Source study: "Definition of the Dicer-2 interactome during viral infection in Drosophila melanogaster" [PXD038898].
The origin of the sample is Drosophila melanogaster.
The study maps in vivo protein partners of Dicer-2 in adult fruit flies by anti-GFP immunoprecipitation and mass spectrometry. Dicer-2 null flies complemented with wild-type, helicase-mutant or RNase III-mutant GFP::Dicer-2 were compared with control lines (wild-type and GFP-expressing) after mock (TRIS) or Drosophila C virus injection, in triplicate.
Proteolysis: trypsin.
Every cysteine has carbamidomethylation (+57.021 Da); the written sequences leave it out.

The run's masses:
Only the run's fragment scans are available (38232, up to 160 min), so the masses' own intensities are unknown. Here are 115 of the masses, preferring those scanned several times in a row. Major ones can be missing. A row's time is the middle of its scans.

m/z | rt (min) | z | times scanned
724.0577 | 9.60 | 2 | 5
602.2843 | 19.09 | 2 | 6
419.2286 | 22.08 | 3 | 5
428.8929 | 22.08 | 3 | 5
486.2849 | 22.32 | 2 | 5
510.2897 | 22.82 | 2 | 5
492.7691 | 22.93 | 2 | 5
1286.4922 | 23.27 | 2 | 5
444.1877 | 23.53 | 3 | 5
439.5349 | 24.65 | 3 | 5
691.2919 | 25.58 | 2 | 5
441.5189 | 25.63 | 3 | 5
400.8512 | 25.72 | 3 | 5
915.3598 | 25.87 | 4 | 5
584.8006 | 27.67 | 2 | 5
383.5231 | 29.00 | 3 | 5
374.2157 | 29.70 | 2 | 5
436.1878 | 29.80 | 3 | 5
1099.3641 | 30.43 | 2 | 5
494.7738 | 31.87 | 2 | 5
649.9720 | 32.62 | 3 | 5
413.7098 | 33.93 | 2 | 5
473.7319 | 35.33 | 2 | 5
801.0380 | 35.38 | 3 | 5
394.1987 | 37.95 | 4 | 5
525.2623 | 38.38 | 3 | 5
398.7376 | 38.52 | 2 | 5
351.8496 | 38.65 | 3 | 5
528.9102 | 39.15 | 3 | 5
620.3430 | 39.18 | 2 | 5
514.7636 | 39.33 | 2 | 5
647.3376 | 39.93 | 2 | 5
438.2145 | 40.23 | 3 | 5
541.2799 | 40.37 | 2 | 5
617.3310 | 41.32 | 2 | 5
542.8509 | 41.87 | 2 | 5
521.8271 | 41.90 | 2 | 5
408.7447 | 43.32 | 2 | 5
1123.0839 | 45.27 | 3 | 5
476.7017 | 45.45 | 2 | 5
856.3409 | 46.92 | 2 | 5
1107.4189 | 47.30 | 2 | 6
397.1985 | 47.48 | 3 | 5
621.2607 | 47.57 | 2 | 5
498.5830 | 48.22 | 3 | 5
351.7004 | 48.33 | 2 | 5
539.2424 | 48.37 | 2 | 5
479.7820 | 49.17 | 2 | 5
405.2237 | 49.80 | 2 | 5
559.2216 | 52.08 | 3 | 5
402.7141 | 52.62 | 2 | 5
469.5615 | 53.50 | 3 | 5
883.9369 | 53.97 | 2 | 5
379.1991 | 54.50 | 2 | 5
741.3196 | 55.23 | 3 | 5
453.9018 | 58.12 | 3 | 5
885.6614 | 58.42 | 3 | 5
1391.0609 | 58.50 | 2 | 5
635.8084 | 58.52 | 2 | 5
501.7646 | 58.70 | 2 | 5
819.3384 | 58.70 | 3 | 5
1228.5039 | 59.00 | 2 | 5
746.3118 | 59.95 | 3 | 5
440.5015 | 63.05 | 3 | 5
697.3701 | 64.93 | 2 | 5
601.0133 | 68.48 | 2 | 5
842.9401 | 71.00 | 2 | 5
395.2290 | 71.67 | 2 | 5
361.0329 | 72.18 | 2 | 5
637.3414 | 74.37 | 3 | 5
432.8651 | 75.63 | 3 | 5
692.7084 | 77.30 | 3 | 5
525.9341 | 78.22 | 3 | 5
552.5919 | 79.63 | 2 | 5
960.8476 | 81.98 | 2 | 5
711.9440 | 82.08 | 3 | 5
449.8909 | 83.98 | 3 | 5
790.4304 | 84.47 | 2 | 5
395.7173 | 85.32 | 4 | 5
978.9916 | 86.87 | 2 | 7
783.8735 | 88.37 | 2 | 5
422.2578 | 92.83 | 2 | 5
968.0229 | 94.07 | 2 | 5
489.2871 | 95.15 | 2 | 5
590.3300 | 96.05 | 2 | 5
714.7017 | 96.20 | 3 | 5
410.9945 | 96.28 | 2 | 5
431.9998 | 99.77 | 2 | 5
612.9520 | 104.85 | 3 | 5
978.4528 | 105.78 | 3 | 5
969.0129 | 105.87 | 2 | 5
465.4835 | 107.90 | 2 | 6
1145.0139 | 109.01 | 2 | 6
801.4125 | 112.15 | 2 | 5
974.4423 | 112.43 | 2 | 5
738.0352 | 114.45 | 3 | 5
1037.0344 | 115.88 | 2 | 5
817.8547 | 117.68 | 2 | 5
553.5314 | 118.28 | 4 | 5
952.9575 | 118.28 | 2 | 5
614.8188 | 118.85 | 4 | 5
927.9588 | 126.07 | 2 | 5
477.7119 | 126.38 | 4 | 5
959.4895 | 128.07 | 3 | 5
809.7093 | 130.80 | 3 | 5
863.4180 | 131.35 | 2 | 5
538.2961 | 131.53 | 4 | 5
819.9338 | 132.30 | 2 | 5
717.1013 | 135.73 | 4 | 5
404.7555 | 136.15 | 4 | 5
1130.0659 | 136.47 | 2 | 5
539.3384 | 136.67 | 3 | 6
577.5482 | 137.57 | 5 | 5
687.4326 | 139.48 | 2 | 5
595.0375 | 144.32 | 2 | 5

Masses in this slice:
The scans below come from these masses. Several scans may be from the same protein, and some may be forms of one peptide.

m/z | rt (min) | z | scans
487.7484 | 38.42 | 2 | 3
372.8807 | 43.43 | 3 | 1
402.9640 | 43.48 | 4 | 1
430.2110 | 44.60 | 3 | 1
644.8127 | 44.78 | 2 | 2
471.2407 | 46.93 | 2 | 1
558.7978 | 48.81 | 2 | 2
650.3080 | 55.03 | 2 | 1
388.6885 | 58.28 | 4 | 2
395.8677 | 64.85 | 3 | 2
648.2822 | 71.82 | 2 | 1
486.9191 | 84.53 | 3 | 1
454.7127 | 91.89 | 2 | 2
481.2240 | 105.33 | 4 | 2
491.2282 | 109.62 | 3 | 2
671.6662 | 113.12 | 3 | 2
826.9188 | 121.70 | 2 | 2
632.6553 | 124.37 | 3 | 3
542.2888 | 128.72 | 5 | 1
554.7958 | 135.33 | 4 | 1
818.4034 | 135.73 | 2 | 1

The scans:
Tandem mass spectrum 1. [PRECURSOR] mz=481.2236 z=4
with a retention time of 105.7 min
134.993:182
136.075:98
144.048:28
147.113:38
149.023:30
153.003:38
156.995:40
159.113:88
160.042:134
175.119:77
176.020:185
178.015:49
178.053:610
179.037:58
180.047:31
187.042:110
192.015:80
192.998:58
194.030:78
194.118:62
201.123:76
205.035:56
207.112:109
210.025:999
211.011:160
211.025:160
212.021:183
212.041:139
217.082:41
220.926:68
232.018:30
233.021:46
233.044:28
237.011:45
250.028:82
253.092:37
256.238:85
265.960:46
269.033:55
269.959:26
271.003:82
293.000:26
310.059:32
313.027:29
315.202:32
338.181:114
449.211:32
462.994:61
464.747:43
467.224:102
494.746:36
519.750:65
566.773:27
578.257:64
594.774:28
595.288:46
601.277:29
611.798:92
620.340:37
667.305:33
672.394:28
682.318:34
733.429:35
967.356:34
Interpretation: KFDEFQKDMASQEYR (0.90)
Identified fragments: 175.119 y(1); 338.181 y(2); 467.224 y(3); 595.288 y(4); 682.318 y(5); 667.305 b(5); 519.750 b(8)++; 449.211 y(3)-H2O; 578.257 y(4)-NH3; 136.075 imm. Y

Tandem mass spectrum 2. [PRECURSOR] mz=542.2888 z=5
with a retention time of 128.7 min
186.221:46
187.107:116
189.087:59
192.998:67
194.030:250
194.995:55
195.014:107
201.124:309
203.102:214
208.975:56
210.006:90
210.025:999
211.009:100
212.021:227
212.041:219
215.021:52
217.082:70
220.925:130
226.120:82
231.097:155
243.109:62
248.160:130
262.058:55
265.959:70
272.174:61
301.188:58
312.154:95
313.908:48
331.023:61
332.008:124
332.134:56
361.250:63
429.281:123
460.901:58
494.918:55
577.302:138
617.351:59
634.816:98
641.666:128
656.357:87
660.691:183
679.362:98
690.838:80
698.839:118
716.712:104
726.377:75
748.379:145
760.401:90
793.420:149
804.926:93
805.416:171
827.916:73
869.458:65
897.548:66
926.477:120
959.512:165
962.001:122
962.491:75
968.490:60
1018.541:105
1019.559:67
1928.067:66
Interpretation: VTEVNQLADKLVQDGHPERDTITK at M+1 (0.95)
Identified fragments: 248.160 y(2); 959.512 y(8); 577.302 y(10)++; 634.816 y(11)++; 698.839 y(12)++; 748.379 y(13)++; 804.926 y(14)++; 926.477 y(16)++; 962.001 y(17)++; 641.666 y(17)+++; 1018.541 y(18)++; 679.362 y(18)+++; 201.124 b(2); 312.154 b(3)-H2O

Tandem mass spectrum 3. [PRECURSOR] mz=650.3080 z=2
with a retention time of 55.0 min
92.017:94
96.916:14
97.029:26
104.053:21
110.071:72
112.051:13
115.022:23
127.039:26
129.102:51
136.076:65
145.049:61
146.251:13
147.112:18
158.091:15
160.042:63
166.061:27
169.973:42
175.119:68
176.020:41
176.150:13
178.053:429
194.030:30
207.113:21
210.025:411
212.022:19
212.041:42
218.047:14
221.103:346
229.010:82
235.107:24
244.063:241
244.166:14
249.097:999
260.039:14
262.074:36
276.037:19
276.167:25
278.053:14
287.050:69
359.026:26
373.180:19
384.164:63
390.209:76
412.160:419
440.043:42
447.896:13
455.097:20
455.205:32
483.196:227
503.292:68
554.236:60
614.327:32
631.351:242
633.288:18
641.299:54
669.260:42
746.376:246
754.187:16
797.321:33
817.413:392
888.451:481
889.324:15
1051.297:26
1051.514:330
Interpretation: (pyro)-QHYAADQINTR (0.99)
Identified fragments: 175.119 y(1); 276.167 y(2); 390.209 y(3); 503.292 y(4); 631.351 y(5); 746.376 y(6); 817.413 y(7); 888.451 y(8); 1051.514 y(9); 249.097 b(2); 412.160 b(3); 483.196 b(4); 554.236 b(5); 669.260 b(6); 797.321 b(7); 158.091 y(1)-NH3; 373.180 y(3)-NH3; 614.327 y(5)-NH3; 221.103 a(2); 384.164 a(3); 455.205 a(4); 641.299 parent-H2O++; 207.113 int YA-CO; 235.107 int YA; 110.071 imm. H; 136.076 imm. Y

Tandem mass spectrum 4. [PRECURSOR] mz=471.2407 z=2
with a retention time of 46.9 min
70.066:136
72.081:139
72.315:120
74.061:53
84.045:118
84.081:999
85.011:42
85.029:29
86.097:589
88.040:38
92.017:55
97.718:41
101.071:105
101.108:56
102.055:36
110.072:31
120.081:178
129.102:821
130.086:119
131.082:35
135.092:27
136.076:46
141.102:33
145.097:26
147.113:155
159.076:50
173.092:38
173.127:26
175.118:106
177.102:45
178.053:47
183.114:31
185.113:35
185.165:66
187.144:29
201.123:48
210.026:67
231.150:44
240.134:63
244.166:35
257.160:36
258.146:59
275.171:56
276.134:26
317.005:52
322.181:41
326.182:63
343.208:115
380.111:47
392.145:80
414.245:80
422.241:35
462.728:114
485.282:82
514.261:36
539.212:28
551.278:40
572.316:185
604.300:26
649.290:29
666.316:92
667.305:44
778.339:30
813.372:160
Interpretation: KFDEFQK (0.99)
Identified fragments: 147.113 y(1); 275.171 y(2); 422.241 y(3); 551.278 y(4); 666.316 y(5); 813.372 y(6); 667.305 b(5); 129.102 y(1)-H2O; 130.086 y(1)-NH3; 257.160 y(2)-H2O; 258.146 y(2)-NH3; 649.290 b(5)-H2O; 778.339 b(6)-NH3; 101.108 a(1); 462.728 parent-NH3++; 84.045 imm. E-H2O; 84.081 imm. K-NH3; 88.040 imm. D; 101.071 imm. Q; 102.055 imm. E; 120.081 imm. F
Further peaks fit a co-eluting peptide: IVKQEAGISAAPAR/3 at m/z 470.94, with 175.118 y(1); 343.208 y(3); 414.245 y(4); 485.282 y(5); 572.316 y(6)

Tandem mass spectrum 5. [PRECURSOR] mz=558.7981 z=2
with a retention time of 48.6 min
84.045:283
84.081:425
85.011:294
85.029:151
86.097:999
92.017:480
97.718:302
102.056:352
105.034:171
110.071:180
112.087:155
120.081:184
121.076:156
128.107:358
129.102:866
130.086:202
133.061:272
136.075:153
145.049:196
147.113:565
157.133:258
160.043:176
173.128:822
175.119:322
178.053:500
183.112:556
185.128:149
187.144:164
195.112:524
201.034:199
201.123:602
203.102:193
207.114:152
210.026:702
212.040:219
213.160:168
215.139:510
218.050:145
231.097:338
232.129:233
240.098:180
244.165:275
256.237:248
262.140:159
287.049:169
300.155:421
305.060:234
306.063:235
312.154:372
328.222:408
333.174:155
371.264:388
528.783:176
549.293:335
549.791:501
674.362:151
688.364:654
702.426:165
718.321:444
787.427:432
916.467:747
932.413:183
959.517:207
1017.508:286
Interpretation: VTEVNQLADK (0.99)
Identified fragments: 147.113 y(1); 262.140 y(2); 333.174 y(3); 688.364 y(6); 787.427 y(7); 916.467 y(8); 1017.508 y(9); 201.123 b(2); 129.102 y(1)-H2O; 130.086 y(1)-NH3; 183.112 b(2)-H2O; 312.154 b(3)-H2O; 173.128 a(2); 549.791 parent-H2O++; 300.155 int LAD; 84.045 imm. E-H2O; 84.081 imm. K-NH3; 86.097 imm. L/I; 102.056 imm. E

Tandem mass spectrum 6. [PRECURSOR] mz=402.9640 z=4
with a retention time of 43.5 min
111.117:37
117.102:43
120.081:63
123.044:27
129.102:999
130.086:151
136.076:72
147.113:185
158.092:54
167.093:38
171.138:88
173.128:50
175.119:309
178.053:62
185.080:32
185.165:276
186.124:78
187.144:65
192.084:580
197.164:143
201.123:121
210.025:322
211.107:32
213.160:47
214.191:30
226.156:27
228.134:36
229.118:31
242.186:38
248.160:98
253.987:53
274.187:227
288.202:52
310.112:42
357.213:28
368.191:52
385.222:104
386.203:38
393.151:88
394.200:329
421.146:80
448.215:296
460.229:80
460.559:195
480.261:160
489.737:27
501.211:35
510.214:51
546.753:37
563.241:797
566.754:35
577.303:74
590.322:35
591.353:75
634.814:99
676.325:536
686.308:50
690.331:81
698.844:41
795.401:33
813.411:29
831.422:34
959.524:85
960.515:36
Interpretation: LVQDGHPERDTITK (0.90)
Identified fragments: 147.113 y(1); 248.160 y(2); 959.524 y(8); 480.261 y(8)++; 577.303 y(10)++; 634.814 y(11)++; 698.844 y(12)++; 213.160 b(2); 129.102 y(1)-H2O; 130.086 y(1)-NH3; 690.331 y(12)-NH3++; 185.165 a(2)

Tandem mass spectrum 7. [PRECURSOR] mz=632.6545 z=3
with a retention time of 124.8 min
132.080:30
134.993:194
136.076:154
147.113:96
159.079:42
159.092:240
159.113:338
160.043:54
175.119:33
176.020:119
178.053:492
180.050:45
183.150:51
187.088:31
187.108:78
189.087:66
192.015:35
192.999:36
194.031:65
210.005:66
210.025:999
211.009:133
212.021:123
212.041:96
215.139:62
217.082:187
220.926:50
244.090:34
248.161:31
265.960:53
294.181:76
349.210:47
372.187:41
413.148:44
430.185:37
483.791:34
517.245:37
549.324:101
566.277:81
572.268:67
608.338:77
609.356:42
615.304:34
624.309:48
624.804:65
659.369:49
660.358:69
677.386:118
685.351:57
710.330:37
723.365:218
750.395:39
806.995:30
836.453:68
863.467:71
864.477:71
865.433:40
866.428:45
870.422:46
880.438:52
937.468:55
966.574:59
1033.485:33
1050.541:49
Interpretation: DKQAEIANYWQSLTTK (0.99)
Identified fragments: 147.113 y(1); 248.161 y(2); 349.210 y(3); 549.324 y(5); 677.386 y(6); 863.467 y(7); 372.187 b(3); 572.268 b(5); 685.351 b(6); 870.422 b(8); 1033.485 b(9); 517.245 b(9)++; 659.369 y(6)-H2O; 660.358 y(6)-NH3; 866.428 b(15)-H2O++; 136.076 imm. Y; 159.092 imm. W; 864.477 y(7) M+1

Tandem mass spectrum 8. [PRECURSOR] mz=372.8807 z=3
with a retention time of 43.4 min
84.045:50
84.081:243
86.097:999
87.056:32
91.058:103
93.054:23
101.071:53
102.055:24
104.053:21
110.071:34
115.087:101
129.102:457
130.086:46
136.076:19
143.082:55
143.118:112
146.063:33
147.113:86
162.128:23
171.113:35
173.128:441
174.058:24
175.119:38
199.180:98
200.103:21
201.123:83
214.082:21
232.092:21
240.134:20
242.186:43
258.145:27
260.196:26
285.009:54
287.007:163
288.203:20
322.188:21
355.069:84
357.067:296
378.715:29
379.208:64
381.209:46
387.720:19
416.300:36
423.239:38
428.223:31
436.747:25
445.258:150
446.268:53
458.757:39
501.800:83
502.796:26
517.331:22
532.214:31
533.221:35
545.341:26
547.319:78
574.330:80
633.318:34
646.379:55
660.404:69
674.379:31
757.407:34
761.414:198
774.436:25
Interpretation: SLAAQEEKIK (0.99)
Identified fragments: 147.113 y(1); 260.196 y(2); 517.331 y(4); 646.379 y(5); 774.436 y(6); 387.720 y(6)++; 423.239 y(7)++; 458.757 y(8)++; 201.123 b(2); 129.102 y(1)-H2O; 130.086 y(1)-NH3; 242.186 y(2)-H2O; 757.407 y(6)-NH3; 378.715 y(6)-H2O++; 379.208 y(6)-NH3++; 173.128 a(2); 84.045 imm. E-H2O; 84.081 imm. K-NH3; 86.097 imm. L/I; 101.071 imm. Q; 102.055 imm. E

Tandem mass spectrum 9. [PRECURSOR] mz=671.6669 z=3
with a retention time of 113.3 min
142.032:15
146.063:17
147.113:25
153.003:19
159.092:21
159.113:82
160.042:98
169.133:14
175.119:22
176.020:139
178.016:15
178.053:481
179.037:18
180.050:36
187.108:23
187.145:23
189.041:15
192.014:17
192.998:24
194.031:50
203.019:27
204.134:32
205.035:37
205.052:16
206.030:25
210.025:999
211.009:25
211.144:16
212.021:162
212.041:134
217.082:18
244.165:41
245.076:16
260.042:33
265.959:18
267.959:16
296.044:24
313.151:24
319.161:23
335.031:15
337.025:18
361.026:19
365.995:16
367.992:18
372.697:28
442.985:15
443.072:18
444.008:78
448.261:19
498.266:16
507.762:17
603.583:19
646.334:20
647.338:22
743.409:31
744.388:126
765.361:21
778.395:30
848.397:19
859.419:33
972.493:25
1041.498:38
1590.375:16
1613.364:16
Interpretation: LKFATDDSYLDPTNLN(deam)GK (0.90)
Identified fragments: 147.113 y(1); 204.134 y(2); 319.161 y(3); 647.338 y(6); 744.388 y(7); 372.697 y(7)++; 859.419 y(8); 972.493 y(9); 1041.498 b(9); 187.108 y(2)-NH3

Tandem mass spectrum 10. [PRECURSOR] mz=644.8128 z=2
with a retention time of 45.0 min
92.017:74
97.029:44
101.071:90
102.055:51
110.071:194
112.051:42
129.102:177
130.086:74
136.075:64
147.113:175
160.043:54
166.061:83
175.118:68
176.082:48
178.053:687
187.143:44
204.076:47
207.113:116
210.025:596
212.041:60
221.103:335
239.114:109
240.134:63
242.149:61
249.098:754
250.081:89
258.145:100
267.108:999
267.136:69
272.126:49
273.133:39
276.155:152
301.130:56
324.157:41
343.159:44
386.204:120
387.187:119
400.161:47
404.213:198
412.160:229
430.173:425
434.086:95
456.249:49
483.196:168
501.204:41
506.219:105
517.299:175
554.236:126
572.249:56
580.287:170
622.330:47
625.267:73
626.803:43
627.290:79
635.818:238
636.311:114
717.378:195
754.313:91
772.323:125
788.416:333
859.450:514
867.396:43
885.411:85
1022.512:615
Interpretation: EHYAAAEIQEK (0.99)
Identified fragments: 147.113 y(1); 276.155 y(2); 404.213 y(3); 517.299 y(4); 717.378 y(6); 788.416 y(7); 859.450 y(8); 1022.512 y(9); 580.287 y(10)++; 267.108 b(2); 430.173 b(3); 501.204 b(4); 572.249 b(5); 772.323 b(7); 885.411 b(8); 129.102 y(1)-H2O; 130.086 y(1)-NH3; 258.145 y(2)-H2O; 386.204 y(3)-H2O; 387.187 y(3)-NH3; 249.098 b(2)-H2O; 412.160 b(3)-H2O; 483.196 b(4)-H2O; 554.236 b(5)-H2O; 625.267 b(6)-H2O; 754.313 b(7)-H2O; 867.396 b(8)-H2O; 102.055 a(1); 239.114 a(2); 242.149 int IQ; 272.126 int AAE; 273.133 int HY-CO; 301.130 int HY; 343.159 int AAAE; 101.071 imm. Q; 110.071 imm. H; 136.075 imm. Y

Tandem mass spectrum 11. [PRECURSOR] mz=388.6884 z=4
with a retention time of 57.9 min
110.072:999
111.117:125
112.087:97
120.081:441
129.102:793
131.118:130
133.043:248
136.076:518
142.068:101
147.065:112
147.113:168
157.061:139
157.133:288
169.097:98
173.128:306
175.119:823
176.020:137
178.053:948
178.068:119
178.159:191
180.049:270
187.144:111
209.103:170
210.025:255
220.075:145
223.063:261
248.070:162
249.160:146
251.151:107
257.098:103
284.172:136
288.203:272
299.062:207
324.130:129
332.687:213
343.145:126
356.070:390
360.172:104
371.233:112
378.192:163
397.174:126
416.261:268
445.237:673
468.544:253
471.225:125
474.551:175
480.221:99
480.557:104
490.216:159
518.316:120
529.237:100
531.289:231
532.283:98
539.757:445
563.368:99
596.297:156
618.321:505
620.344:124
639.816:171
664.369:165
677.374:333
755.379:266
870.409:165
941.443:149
Interpretation: LCSIHADHSDQIR (0.99)
Identified fragments: 175.119 y(1); 288.203 y(2); 416.261 y(3); 531.289 y(4); 618.321 y(5); 755.379 y(6); 378.192 y(6)++; 870.409 y(7); 941.443 y(8); 471.225 y(8)++; 539.757 y(9)++; 360.172 y(9)+++; 596.297 y(10)++; 639.816 y(11)++; 480.221 y(12)+++; 343.145 b(3)-H2O; 324.130 int HAD; 110.072 imm. H; 112.087 imm. R-NH3; 133.043 imm. C(cam); 480.557 y(12)+++ M+1

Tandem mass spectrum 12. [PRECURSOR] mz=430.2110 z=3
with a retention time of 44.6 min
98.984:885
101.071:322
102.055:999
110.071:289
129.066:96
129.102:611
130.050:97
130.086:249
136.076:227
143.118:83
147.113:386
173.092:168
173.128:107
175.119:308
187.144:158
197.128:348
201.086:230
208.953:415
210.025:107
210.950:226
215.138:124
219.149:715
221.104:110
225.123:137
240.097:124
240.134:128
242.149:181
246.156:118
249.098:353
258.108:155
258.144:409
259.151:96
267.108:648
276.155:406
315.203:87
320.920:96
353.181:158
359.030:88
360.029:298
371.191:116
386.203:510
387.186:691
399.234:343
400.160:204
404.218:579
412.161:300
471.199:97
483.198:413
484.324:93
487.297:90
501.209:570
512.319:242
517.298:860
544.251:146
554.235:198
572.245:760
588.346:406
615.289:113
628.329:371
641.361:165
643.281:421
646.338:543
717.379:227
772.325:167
The same neutral mass as scan 10, at another charge and at about the same time. Recurring here: that scan's b(4), b(5), b(7), y(1), y(2), y(3), y(4) and y(6).
Interpretation: EHYAAAEIQEK (0.99)
Identified fragments: 147.113 y(1); 276.155 y(2); 404.218 y(3); 517.298 y(4); 259.151 y(4)++; 646.338 y(5); 717.379 y(6); 267.108 b(2); 501.209 b(4); 572.245 b(5); 643.281 b(6); 772.325 b(7); 129.102 y(1)-H2O; 130.086 y(1)-NH3; 258.144 y(2)-H2O; 386.203 y(3)-H2O; 387.186 y(3)-NH3; 628.329 y(5)-H2O; 249.098 b(2)-H2O; 412.161 b(3)-H2O; 483.198 b(4)-H2O; 554.235 b(5)-H2O; 102.055 a(1); 544.251 a(5); 615.289 a(6); 173.092 int AE-CO; 201.086 int AE; 240.097 int QE-H2O; 242.149 int IQ; 258.108 int QE; 353.181 int EIQ-H2O; 371.191 int EIQ; 101.071 imm. Q; 110.071 imm. H; 136.076 imm. Y

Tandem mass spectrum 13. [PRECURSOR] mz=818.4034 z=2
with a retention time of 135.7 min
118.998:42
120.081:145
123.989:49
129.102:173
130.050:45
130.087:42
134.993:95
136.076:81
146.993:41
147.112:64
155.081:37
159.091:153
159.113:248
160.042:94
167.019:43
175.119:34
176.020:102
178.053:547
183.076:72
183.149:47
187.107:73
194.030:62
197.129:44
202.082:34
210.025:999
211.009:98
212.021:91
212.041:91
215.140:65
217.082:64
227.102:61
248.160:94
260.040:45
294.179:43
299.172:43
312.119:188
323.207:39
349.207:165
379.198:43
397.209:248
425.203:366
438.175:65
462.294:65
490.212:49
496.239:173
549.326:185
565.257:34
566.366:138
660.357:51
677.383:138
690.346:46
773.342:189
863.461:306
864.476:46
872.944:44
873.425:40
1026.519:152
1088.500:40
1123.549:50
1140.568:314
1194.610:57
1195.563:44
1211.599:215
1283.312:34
Against scan 7, the neutral mass is about 260.15 Da lighter. The peaks in common include that scan's y(1), y(2), y(3), y(5), y(6) and y(7). Shifted by that mass: that scan's b(5) to 312.119 (b(3) here), b(6) to 425.203 (b(4) here), b(9) to 773.342 (b(7) here).
Interpretation: (pyro)-QAEIANYWQSLTTK (0.99)
Identified fragments: 147.112 y(1); 248.160 y(2); 349.207 y(3); 462.294 y(4); 549.326 y(5); 677.383 y(6); 863.461 y(7); 1026.519 y(8); 1140.568 y(9); 1211.599 y(10); 183.076 b(2); 312.119 b(3); 425.203 b(4); 496.239 b(5); 773.342 b(7); 129.102 y(1)-H2O; 130.087 y(1)-NH3; 660.357 y(6)-NH3; 1123.549 y(9)-NH3; 155.081 a(2); 397.209 a(4); 197.129 int LT-H2O; 215.140 int LT; 299.172 int IAN; 136.076 imm. Y; 159.091 imm. W

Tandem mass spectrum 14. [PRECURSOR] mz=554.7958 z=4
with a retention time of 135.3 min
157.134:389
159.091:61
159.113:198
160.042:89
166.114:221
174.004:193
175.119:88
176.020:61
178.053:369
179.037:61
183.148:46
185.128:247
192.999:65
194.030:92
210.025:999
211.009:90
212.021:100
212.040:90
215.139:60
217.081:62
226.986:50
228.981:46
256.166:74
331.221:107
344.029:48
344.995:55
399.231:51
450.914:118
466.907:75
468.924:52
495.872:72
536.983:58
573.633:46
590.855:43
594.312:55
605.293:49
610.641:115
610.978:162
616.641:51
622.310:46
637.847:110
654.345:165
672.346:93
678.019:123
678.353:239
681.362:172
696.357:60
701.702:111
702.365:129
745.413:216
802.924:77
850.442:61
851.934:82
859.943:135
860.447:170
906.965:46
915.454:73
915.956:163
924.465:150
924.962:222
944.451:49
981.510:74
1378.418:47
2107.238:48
Interpretation: LAALENDKSSLLSLWEDRR (0.99)
Identified fragments: 175.119 y(1); 331.221 y(2); 166.114 y(2)++; 637.847 y(10)++; 681.362 y(11)++; 745.413 y(12)++; 802.924 y(13)++; 859.943 y(14)++; 573.633 y(14)+++; 924.465 y(15)++; 616.641 y(15)+++; 654.345 y(16)+++; 678.019 y(17)+++; 701.702 y(18)+++; 185.128 b(2); 256.166 b(3); 944.451 y(7)-NH3; 915.454 y(15)-H2O++; 915.956 y(15)-NH3++; 157.134 a(2); 159.091 imm. W; 678.353 y(17)+++ M+1; 860.447 y(14)++ M+1; 924.962 y(15)++ M+1

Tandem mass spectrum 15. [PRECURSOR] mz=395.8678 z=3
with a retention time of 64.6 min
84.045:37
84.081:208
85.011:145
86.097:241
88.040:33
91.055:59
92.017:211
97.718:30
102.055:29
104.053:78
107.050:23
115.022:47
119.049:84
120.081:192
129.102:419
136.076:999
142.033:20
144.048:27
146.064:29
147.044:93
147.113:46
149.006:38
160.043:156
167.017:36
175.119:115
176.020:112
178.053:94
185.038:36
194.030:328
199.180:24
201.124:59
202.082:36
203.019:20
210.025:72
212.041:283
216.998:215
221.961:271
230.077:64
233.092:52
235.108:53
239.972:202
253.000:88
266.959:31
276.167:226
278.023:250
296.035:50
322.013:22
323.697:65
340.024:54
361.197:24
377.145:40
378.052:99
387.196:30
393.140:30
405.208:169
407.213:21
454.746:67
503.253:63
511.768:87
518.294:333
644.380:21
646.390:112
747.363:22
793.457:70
Interpretation: YNDFKIETR (0.99)
Identified fragments: 175.119 y(1); 276.167 y(2); 405.208 y(3); 518.294 y(4); 646.390 y(5); 323.697 y(5)++; 793.457 y(6); 454.746 y(7)++; 511.768 y(8)++; 393.140 b(3); 387.196 y(3)-H2O; 503.253 y(8)-NH3++; 377.145 int NDF; 84.045 imm. E-H2O; 84.081 imm. K-NH3; 86.097 imm. L/I; 88.040 imm. D; 102.055 imm. E; 120.081 imm. F; 136.076 imm. Y

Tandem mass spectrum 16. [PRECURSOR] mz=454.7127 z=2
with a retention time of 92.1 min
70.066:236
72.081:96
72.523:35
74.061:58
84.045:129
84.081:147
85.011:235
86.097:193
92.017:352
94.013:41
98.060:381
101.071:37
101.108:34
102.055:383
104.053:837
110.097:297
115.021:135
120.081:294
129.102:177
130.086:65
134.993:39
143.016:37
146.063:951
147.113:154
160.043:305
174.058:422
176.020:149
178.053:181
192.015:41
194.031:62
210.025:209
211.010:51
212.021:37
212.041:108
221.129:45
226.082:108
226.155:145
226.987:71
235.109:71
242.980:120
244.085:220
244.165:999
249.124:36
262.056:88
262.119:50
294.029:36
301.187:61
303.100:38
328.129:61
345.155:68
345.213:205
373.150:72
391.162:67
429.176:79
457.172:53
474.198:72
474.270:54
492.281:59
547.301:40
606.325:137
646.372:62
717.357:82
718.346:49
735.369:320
Interpretation: (ac)-MENFTPK (0.99)
Identified fragments: 147.113 y(1); 244.165 y(2); 345.213 y(3); 492.281 y(4); 606.325 y(5); 735.369 y(6); 174.058 b(1); 303.100 b(2); 129.102 y(1)-H2O; 130.086 y(1)-NH3; 226.155 y(2)-H2O; 474.270 y(4)-H2O; 717.357 y(6)-H2O; 718.346 y(6)-NH3; 146.063 a(1); 221.129 int FT-CO; 249.124 int FT; 262.119 int NF; 373.150 int ENF-H2O; 391.162 int ENF; 70.066 imm. P; 74.061 imm. T; 84.045 imm. E-H2O; 84.081 imm. K-NH3; 101.108 imm. K; 102.055 imm. E; 104.053 imm. M; 120.081 imm. F

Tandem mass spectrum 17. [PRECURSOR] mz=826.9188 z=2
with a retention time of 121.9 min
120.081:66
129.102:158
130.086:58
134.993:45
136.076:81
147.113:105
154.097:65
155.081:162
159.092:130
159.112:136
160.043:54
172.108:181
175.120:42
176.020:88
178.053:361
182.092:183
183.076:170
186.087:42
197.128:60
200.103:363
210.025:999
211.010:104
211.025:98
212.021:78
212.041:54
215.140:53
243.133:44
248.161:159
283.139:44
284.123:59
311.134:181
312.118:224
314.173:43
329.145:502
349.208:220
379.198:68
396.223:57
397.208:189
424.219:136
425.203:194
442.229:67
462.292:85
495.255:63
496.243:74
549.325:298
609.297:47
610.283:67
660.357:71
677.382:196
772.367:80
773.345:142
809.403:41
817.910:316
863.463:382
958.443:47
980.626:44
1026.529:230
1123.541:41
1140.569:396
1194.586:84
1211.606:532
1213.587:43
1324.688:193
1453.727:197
Compared with scan 13, the neutral mass is about 17.03 Da heavier. The peaks in common include scan 13's y(3), y(4), y(5), y(6), y(7), y(8), y(9) and y(10). Shifted by that mass: scan 13's b(2) to 200.103, b(3) to 329.145, b(4) to 442.229.
Interpretation: QAEIANYWQSLTTK (0.99)
Identified fragments: 147.113 y(1); 248.161 y(2); 349.208 y(3); 462.292 y(4); 549.325 y(5); 677.382 y(6); 863.463 y(7); 1026.529 y(8); 1140.569 y(9); 1211.606 y(10); 1324.688 y(11); 1453.727 y(12); 200.103 b(2); 329.145 b(3); 442.229 b(4); 129.102 y(1)-H2O; 130.086 y(1)-NH3; 660.357 y(6)-NH3; 1123.541 y(9)-NH3; 1194.586 y(10)-NH3; 182.092 b(2)-H2O; 183.076 b(2)-NH3; 311.134 b(3)-H2O; 312.118 b(3)-NH3; 424.219 b(4)-H2O; 425.203 b(4)-NH3; 495.255 b(5)-H2O; 496.243 b(5)-NH3; 609.297 b(6)-H2O; 610.283 b(6)-NH3; 772.367 b(7)-H2O; 773.345 b(7)-NH3; 958.443 b(8)-H2O; 172.108 a(2); 817.910 parent-H2O++; 186.087 int AN; 197.128 int LT-H2O; 215.140 int LT; 243.133 int EI; 314.173 int AEI; 136.076 imm. Y; 159.092 imm. W

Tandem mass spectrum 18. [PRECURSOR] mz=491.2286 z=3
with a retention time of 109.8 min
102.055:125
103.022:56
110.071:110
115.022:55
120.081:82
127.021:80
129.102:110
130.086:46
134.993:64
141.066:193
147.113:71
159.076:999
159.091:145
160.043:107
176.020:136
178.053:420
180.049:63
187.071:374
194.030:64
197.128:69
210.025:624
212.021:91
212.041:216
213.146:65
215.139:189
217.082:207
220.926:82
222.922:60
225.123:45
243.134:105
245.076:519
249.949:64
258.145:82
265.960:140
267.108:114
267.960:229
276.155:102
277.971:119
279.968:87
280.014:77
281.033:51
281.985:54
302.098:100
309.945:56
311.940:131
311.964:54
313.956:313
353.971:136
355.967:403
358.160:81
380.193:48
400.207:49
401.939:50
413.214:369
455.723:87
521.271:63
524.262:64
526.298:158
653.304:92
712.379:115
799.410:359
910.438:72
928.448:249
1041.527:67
Interpretation: DADELESWIHEK (0.99)
Identified fragments: 147.113 y(1); 276.155 y(2); 413.214 y(3); 526.298 y(4); 712.379 y(5); 799.410 y(6); 400.207 y(6)++; 928.448 y(7); 1041.527 y(8); 521.271 y(8)++; 187.071 b(2); 302.098 b(3); 129.102 y(1)-H2O; 130.086 y(1)-NH3; 258.145 y(2)-H2O; 910.438 y(7)-H2O; 455.723 y(7)-H2O++; 159.076 a(2); 358.160 int DEL; 380.193 int IHE; 524.262 int SWIH; 102.055 imm. E; 110.071 imm. H; 159.091 imm. W

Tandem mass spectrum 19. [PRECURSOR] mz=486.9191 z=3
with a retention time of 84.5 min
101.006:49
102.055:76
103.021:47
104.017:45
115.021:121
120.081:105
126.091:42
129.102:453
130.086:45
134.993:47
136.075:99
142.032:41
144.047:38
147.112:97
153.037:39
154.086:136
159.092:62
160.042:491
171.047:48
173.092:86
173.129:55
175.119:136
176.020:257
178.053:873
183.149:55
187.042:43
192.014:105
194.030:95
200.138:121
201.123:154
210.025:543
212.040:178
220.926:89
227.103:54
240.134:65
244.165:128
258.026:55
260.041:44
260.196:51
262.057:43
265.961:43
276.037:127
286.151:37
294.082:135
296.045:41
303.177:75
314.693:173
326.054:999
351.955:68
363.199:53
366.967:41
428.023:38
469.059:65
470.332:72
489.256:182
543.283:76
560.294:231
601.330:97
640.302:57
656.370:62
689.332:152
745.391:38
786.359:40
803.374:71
Interpretation: RKEELNEAWQR (0.90)
Identified fragments: 175.119 y(1); 303.177 y(2); 489.256 y(3); 560.294 y(4); 689.332 y(5); 803.374 y(6); 543.283 b(4); 656.370 b(5); 286.151 y(2)-NH3; 786.359 y(6)-NH3; 102.055 imm. E; 159.092 imm. W

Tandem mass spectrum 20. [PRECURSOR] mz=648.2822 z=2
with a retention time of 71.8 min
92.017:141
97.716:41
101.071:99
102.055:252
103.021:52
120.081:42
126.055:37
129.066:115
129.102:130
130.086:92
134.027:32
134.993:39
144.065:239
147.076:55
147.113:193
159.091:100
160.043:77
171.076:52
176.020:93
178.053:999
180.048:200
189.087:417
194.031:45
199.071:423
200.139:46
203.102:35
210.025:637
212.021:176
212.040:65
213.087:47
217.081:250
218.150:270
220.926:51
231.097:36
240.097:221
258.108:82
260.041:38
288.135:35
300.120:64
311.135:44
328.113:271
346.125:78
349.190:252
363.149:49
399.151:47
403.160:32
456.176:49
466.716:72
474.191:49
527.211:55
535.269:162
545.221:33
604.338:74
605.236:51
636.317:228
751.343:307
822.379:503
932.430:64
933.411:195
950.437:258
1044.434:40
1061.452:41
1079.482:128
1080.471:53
Interpretation: DTEQADTWMAK (0.99)
Identified fragments: 147.113 y(1); 218.150 y(2); 349.190 y(3); 535.269 y(4); 636.317 y(5); 751.343 y(6); 822.379 y(7); 950.437 y(8); 1079.482 y(9); 217.081 b(2); 346.125 b(3); 545.221 b(5); 129.102 y(1)-H2O; 130.086 y(1)-NH3; 200.139 y(2)-H2O; 932.430 y(8)-H2O; 933.411 y(8)-NH3; 466.716 y(8)-H2O++; 199.071 b(2)-H2O; 328.113 b(3)-H2O; 456.176 b(4)-H2O; 527.211 b(5)-H2O; 189.087 a(2); 203.102 int TE-CO; 213.087 int TE-H2O; 231.097 int TE; 240.097 int EQ-H2O; 258.108 int EQ; 288.135 int TW; 403.160 int DTW; 101.071 imm. Q; 102.055 imm. E; 159.091 imm. W

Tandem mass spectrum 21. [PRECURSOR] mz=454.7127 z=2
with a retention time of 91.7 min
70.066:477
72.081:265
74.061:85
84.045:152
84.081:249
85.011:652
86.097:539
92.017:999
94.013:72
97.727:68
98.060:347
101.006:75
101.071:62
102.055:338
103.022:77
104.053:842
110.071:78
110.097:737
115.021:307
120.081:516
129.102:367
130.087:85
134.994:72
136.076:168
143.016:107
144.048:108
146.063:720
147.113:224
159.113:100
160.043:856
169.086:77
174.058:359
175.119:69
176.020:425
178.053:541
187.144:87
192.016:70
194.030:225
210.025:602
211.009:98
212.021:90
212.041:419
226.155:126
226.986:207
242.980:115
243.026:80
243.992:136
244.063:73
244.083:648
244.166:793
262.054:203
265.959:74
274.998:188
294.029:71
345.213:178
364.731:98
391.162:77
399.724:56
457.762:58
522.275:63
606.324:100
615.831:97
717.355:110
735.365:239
The same precursor as scan 16 and at about the same time. Recurring here: scan 16's b(1), y(1), y(2), y(3), y(5) and y(6).
Interpretation: (ac)-MENFTPK (0.99)
Identified fragments: 147.113 y(1); 244.166 y(2); 345.213 y(3); 606.324 y(5); 735.365 y(6); 174.058 b(1); 129.102 y(1)-H2O; 130.087 y(1)-NH3; 226.155 y(2)-H2O; 717.355 y(6)-H2O; 146.063 a(1); 391.162 int ENF; 70.066 imm. P; 74.061 imm. T; 84.045 imm. E-H2O; 84.081 imm. K-NH3; 102.055 imm. E; 104.053 imm. M; 120.081 imm. F

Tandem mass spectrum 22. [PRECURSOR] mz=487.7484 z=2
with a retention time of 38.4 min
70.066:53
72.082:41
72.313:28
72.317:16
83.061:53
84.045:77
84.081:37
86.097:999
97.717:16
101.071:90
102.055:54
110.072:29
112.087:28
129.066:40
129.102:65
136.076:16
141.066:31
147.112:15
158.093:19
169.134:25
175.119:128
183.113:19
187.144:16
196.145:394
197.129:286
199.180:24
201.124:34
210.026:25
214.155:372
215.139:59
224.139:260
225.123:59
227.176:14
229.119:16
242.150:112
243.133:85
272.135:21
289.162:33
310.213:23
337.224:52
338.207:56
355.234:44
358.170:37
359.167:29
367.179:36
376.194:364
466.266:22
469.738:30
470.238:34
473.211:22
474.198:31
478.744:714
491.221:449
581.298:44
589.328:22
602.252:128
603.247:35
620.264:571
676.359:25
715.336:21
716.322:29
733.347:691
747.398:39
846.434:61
Interpretation: QLLEDSNR (0.99)
Identified fragments: 175.119 y(1); 289.162 y(2); 376.194 y(3); 491.221 y(4); 620.264 y(5); 733.347 y(6); 367.179 y(6)++; 846.434 y(7); 242.150 b(2); 355.234 b(3); 158.093 y(1)-NH3; 272.135 y(2)-NH3; 359.167 y(3)-NH3; 473.211 y(4)-H2O; 474.198 y(4)-NH3; 602.252 y(5)-H2O; 715.336 y(6)-H2O; 716.322 y(6)-NH3; 358.170 y(6)-H2O++; 224.139 b(2)-H2O; 225.123 b(2)-NH3; 337.224 b(3)-H2O; 338.207 b(3)-NH3; 466.266 b(4)-H2O; 581.298 b(5)-H2O; 101.071 a(1); 214.155 a(2); 478.744 parent-H2O++; 199.180 int LL-CO; 215.139 int LE-CO; 227.176 int LL; 243.133 int LE; 84.045 imm. E-H2O; 86.097 imm. L/I; 102.055 imm. E; 112.087 imm. R-NH3

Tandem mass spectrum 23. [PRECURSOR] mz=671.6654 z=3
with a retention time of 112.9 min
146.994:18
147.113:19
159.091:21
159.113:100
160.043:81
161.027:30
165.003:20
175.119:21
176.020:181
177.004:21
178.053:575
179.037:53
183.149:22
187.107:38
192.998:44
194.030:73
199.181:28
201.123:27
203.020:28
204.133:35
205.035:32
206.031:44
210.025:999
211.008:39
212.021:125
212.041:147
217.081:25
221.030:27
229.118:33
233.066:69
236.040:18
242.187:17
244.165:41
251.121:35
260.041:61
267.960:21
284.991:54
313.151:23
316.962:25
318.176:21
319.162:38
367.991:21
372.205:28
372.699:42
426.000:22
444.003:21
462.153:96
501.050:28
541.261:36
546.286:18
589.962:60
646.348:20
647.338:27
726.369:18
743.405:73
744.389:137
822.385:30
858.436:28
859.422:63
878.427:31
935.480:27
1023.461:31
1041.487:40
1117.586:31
Same precursor as scan 9 and at about the same time. Shared peaks include scan 9's b(9), y(1), y(2), y(3), y(6), y(7), y(7)++ and y(8).
Interpretation: LKFATDDSYLDPTNLN(deam)GK (0.75) / LKFATDDSYLDPTN(deam)LNGK (0.10)
Too few site-determining ions to place the modification firmly.
Identified fragments, taking the likeliest candidate: 147.113 y(1); 204.133 y(2); 319.162 y(3); 546.286 y(5); 647.338 y(6); 744.389 y(7); 372.699 y(7)++; 859.422 y(8); 242.187 b(2); 878.427 b(8); 1041.487 b(9); 187.107 y(2)-NH3

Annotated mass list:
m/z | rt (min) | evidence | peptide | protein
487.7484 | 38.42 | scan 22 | QLLEDSNR | alpha-Spec
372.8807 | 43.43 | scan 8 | SLAAQEEKIK | alpha-Spec
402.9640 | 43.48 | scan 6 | LVQDGHPERDTITK | alpha-Spec
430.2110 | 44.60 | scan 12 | EHYAAAEIQEK | alpha-Spec
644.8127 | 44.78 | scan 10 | EHYAAAEIQEK | alpha-Spec
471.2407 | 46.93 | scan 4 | KFDEFQK | alpha-Spec
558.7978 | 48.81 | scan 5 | VTEVNQLADK | alpha-Spec
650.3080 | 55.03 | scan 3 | (pyro)-QHYAADQINTR | alpha-Spec
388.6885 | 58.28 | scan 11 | LCSIHADHSDQIR | alpha-Spec
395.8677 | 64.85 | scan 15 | YNDFKIETR | alpha-Spec
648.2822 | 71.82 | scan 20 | DTEQADTWMAK | alpha-Spec
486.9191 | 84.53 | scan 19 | RKEELNEAWQR | alpha-Spec
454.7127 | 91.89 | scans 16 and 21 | (ac)-MENFTPK | alpha-Spec
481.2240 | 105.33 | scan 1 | KFDEFQKDMASQEYR | alpha-Spec
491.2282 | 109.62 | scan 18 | DADELESWIHEK | alpha-Spec
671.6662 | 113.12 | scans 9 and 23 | LKFATDDSYLDPTNLN(deam)GK | alpha-Spec
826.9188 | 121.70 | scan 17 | QAEIANYWQSLTTK | alpha-Spec
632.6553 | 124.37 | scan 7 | DKQAEIANYWQSLTTK | alpha-Spec
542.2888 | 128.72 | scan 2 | VTEVNQLADKLVQDGHPERDTITK at M+1 | alpha-Spec
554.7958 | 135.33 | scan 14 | LAALENDKSSLLSLWEDRR | alpha-Spec
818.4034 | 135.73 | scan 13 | (pyro)-QAEIANYWQSLTTK | alpha-Spec

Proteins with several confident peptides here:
- Scans 1, 2, 3, 4, 5, 6, 7, 8, 9, 10, 11, 12, 13, 14, 15, 16, 17, 18, 19, 20, 21, 22 and 23: 19 peptides of Spectrin alpha chain (alpha-Spec, P13395). These scans cover residues 1-7, 29-37, 55-66, 193-242, 324-352, 434-463, 478-488, 518-527, 570-577, 596-613 and 645-655 of its 2415 residues.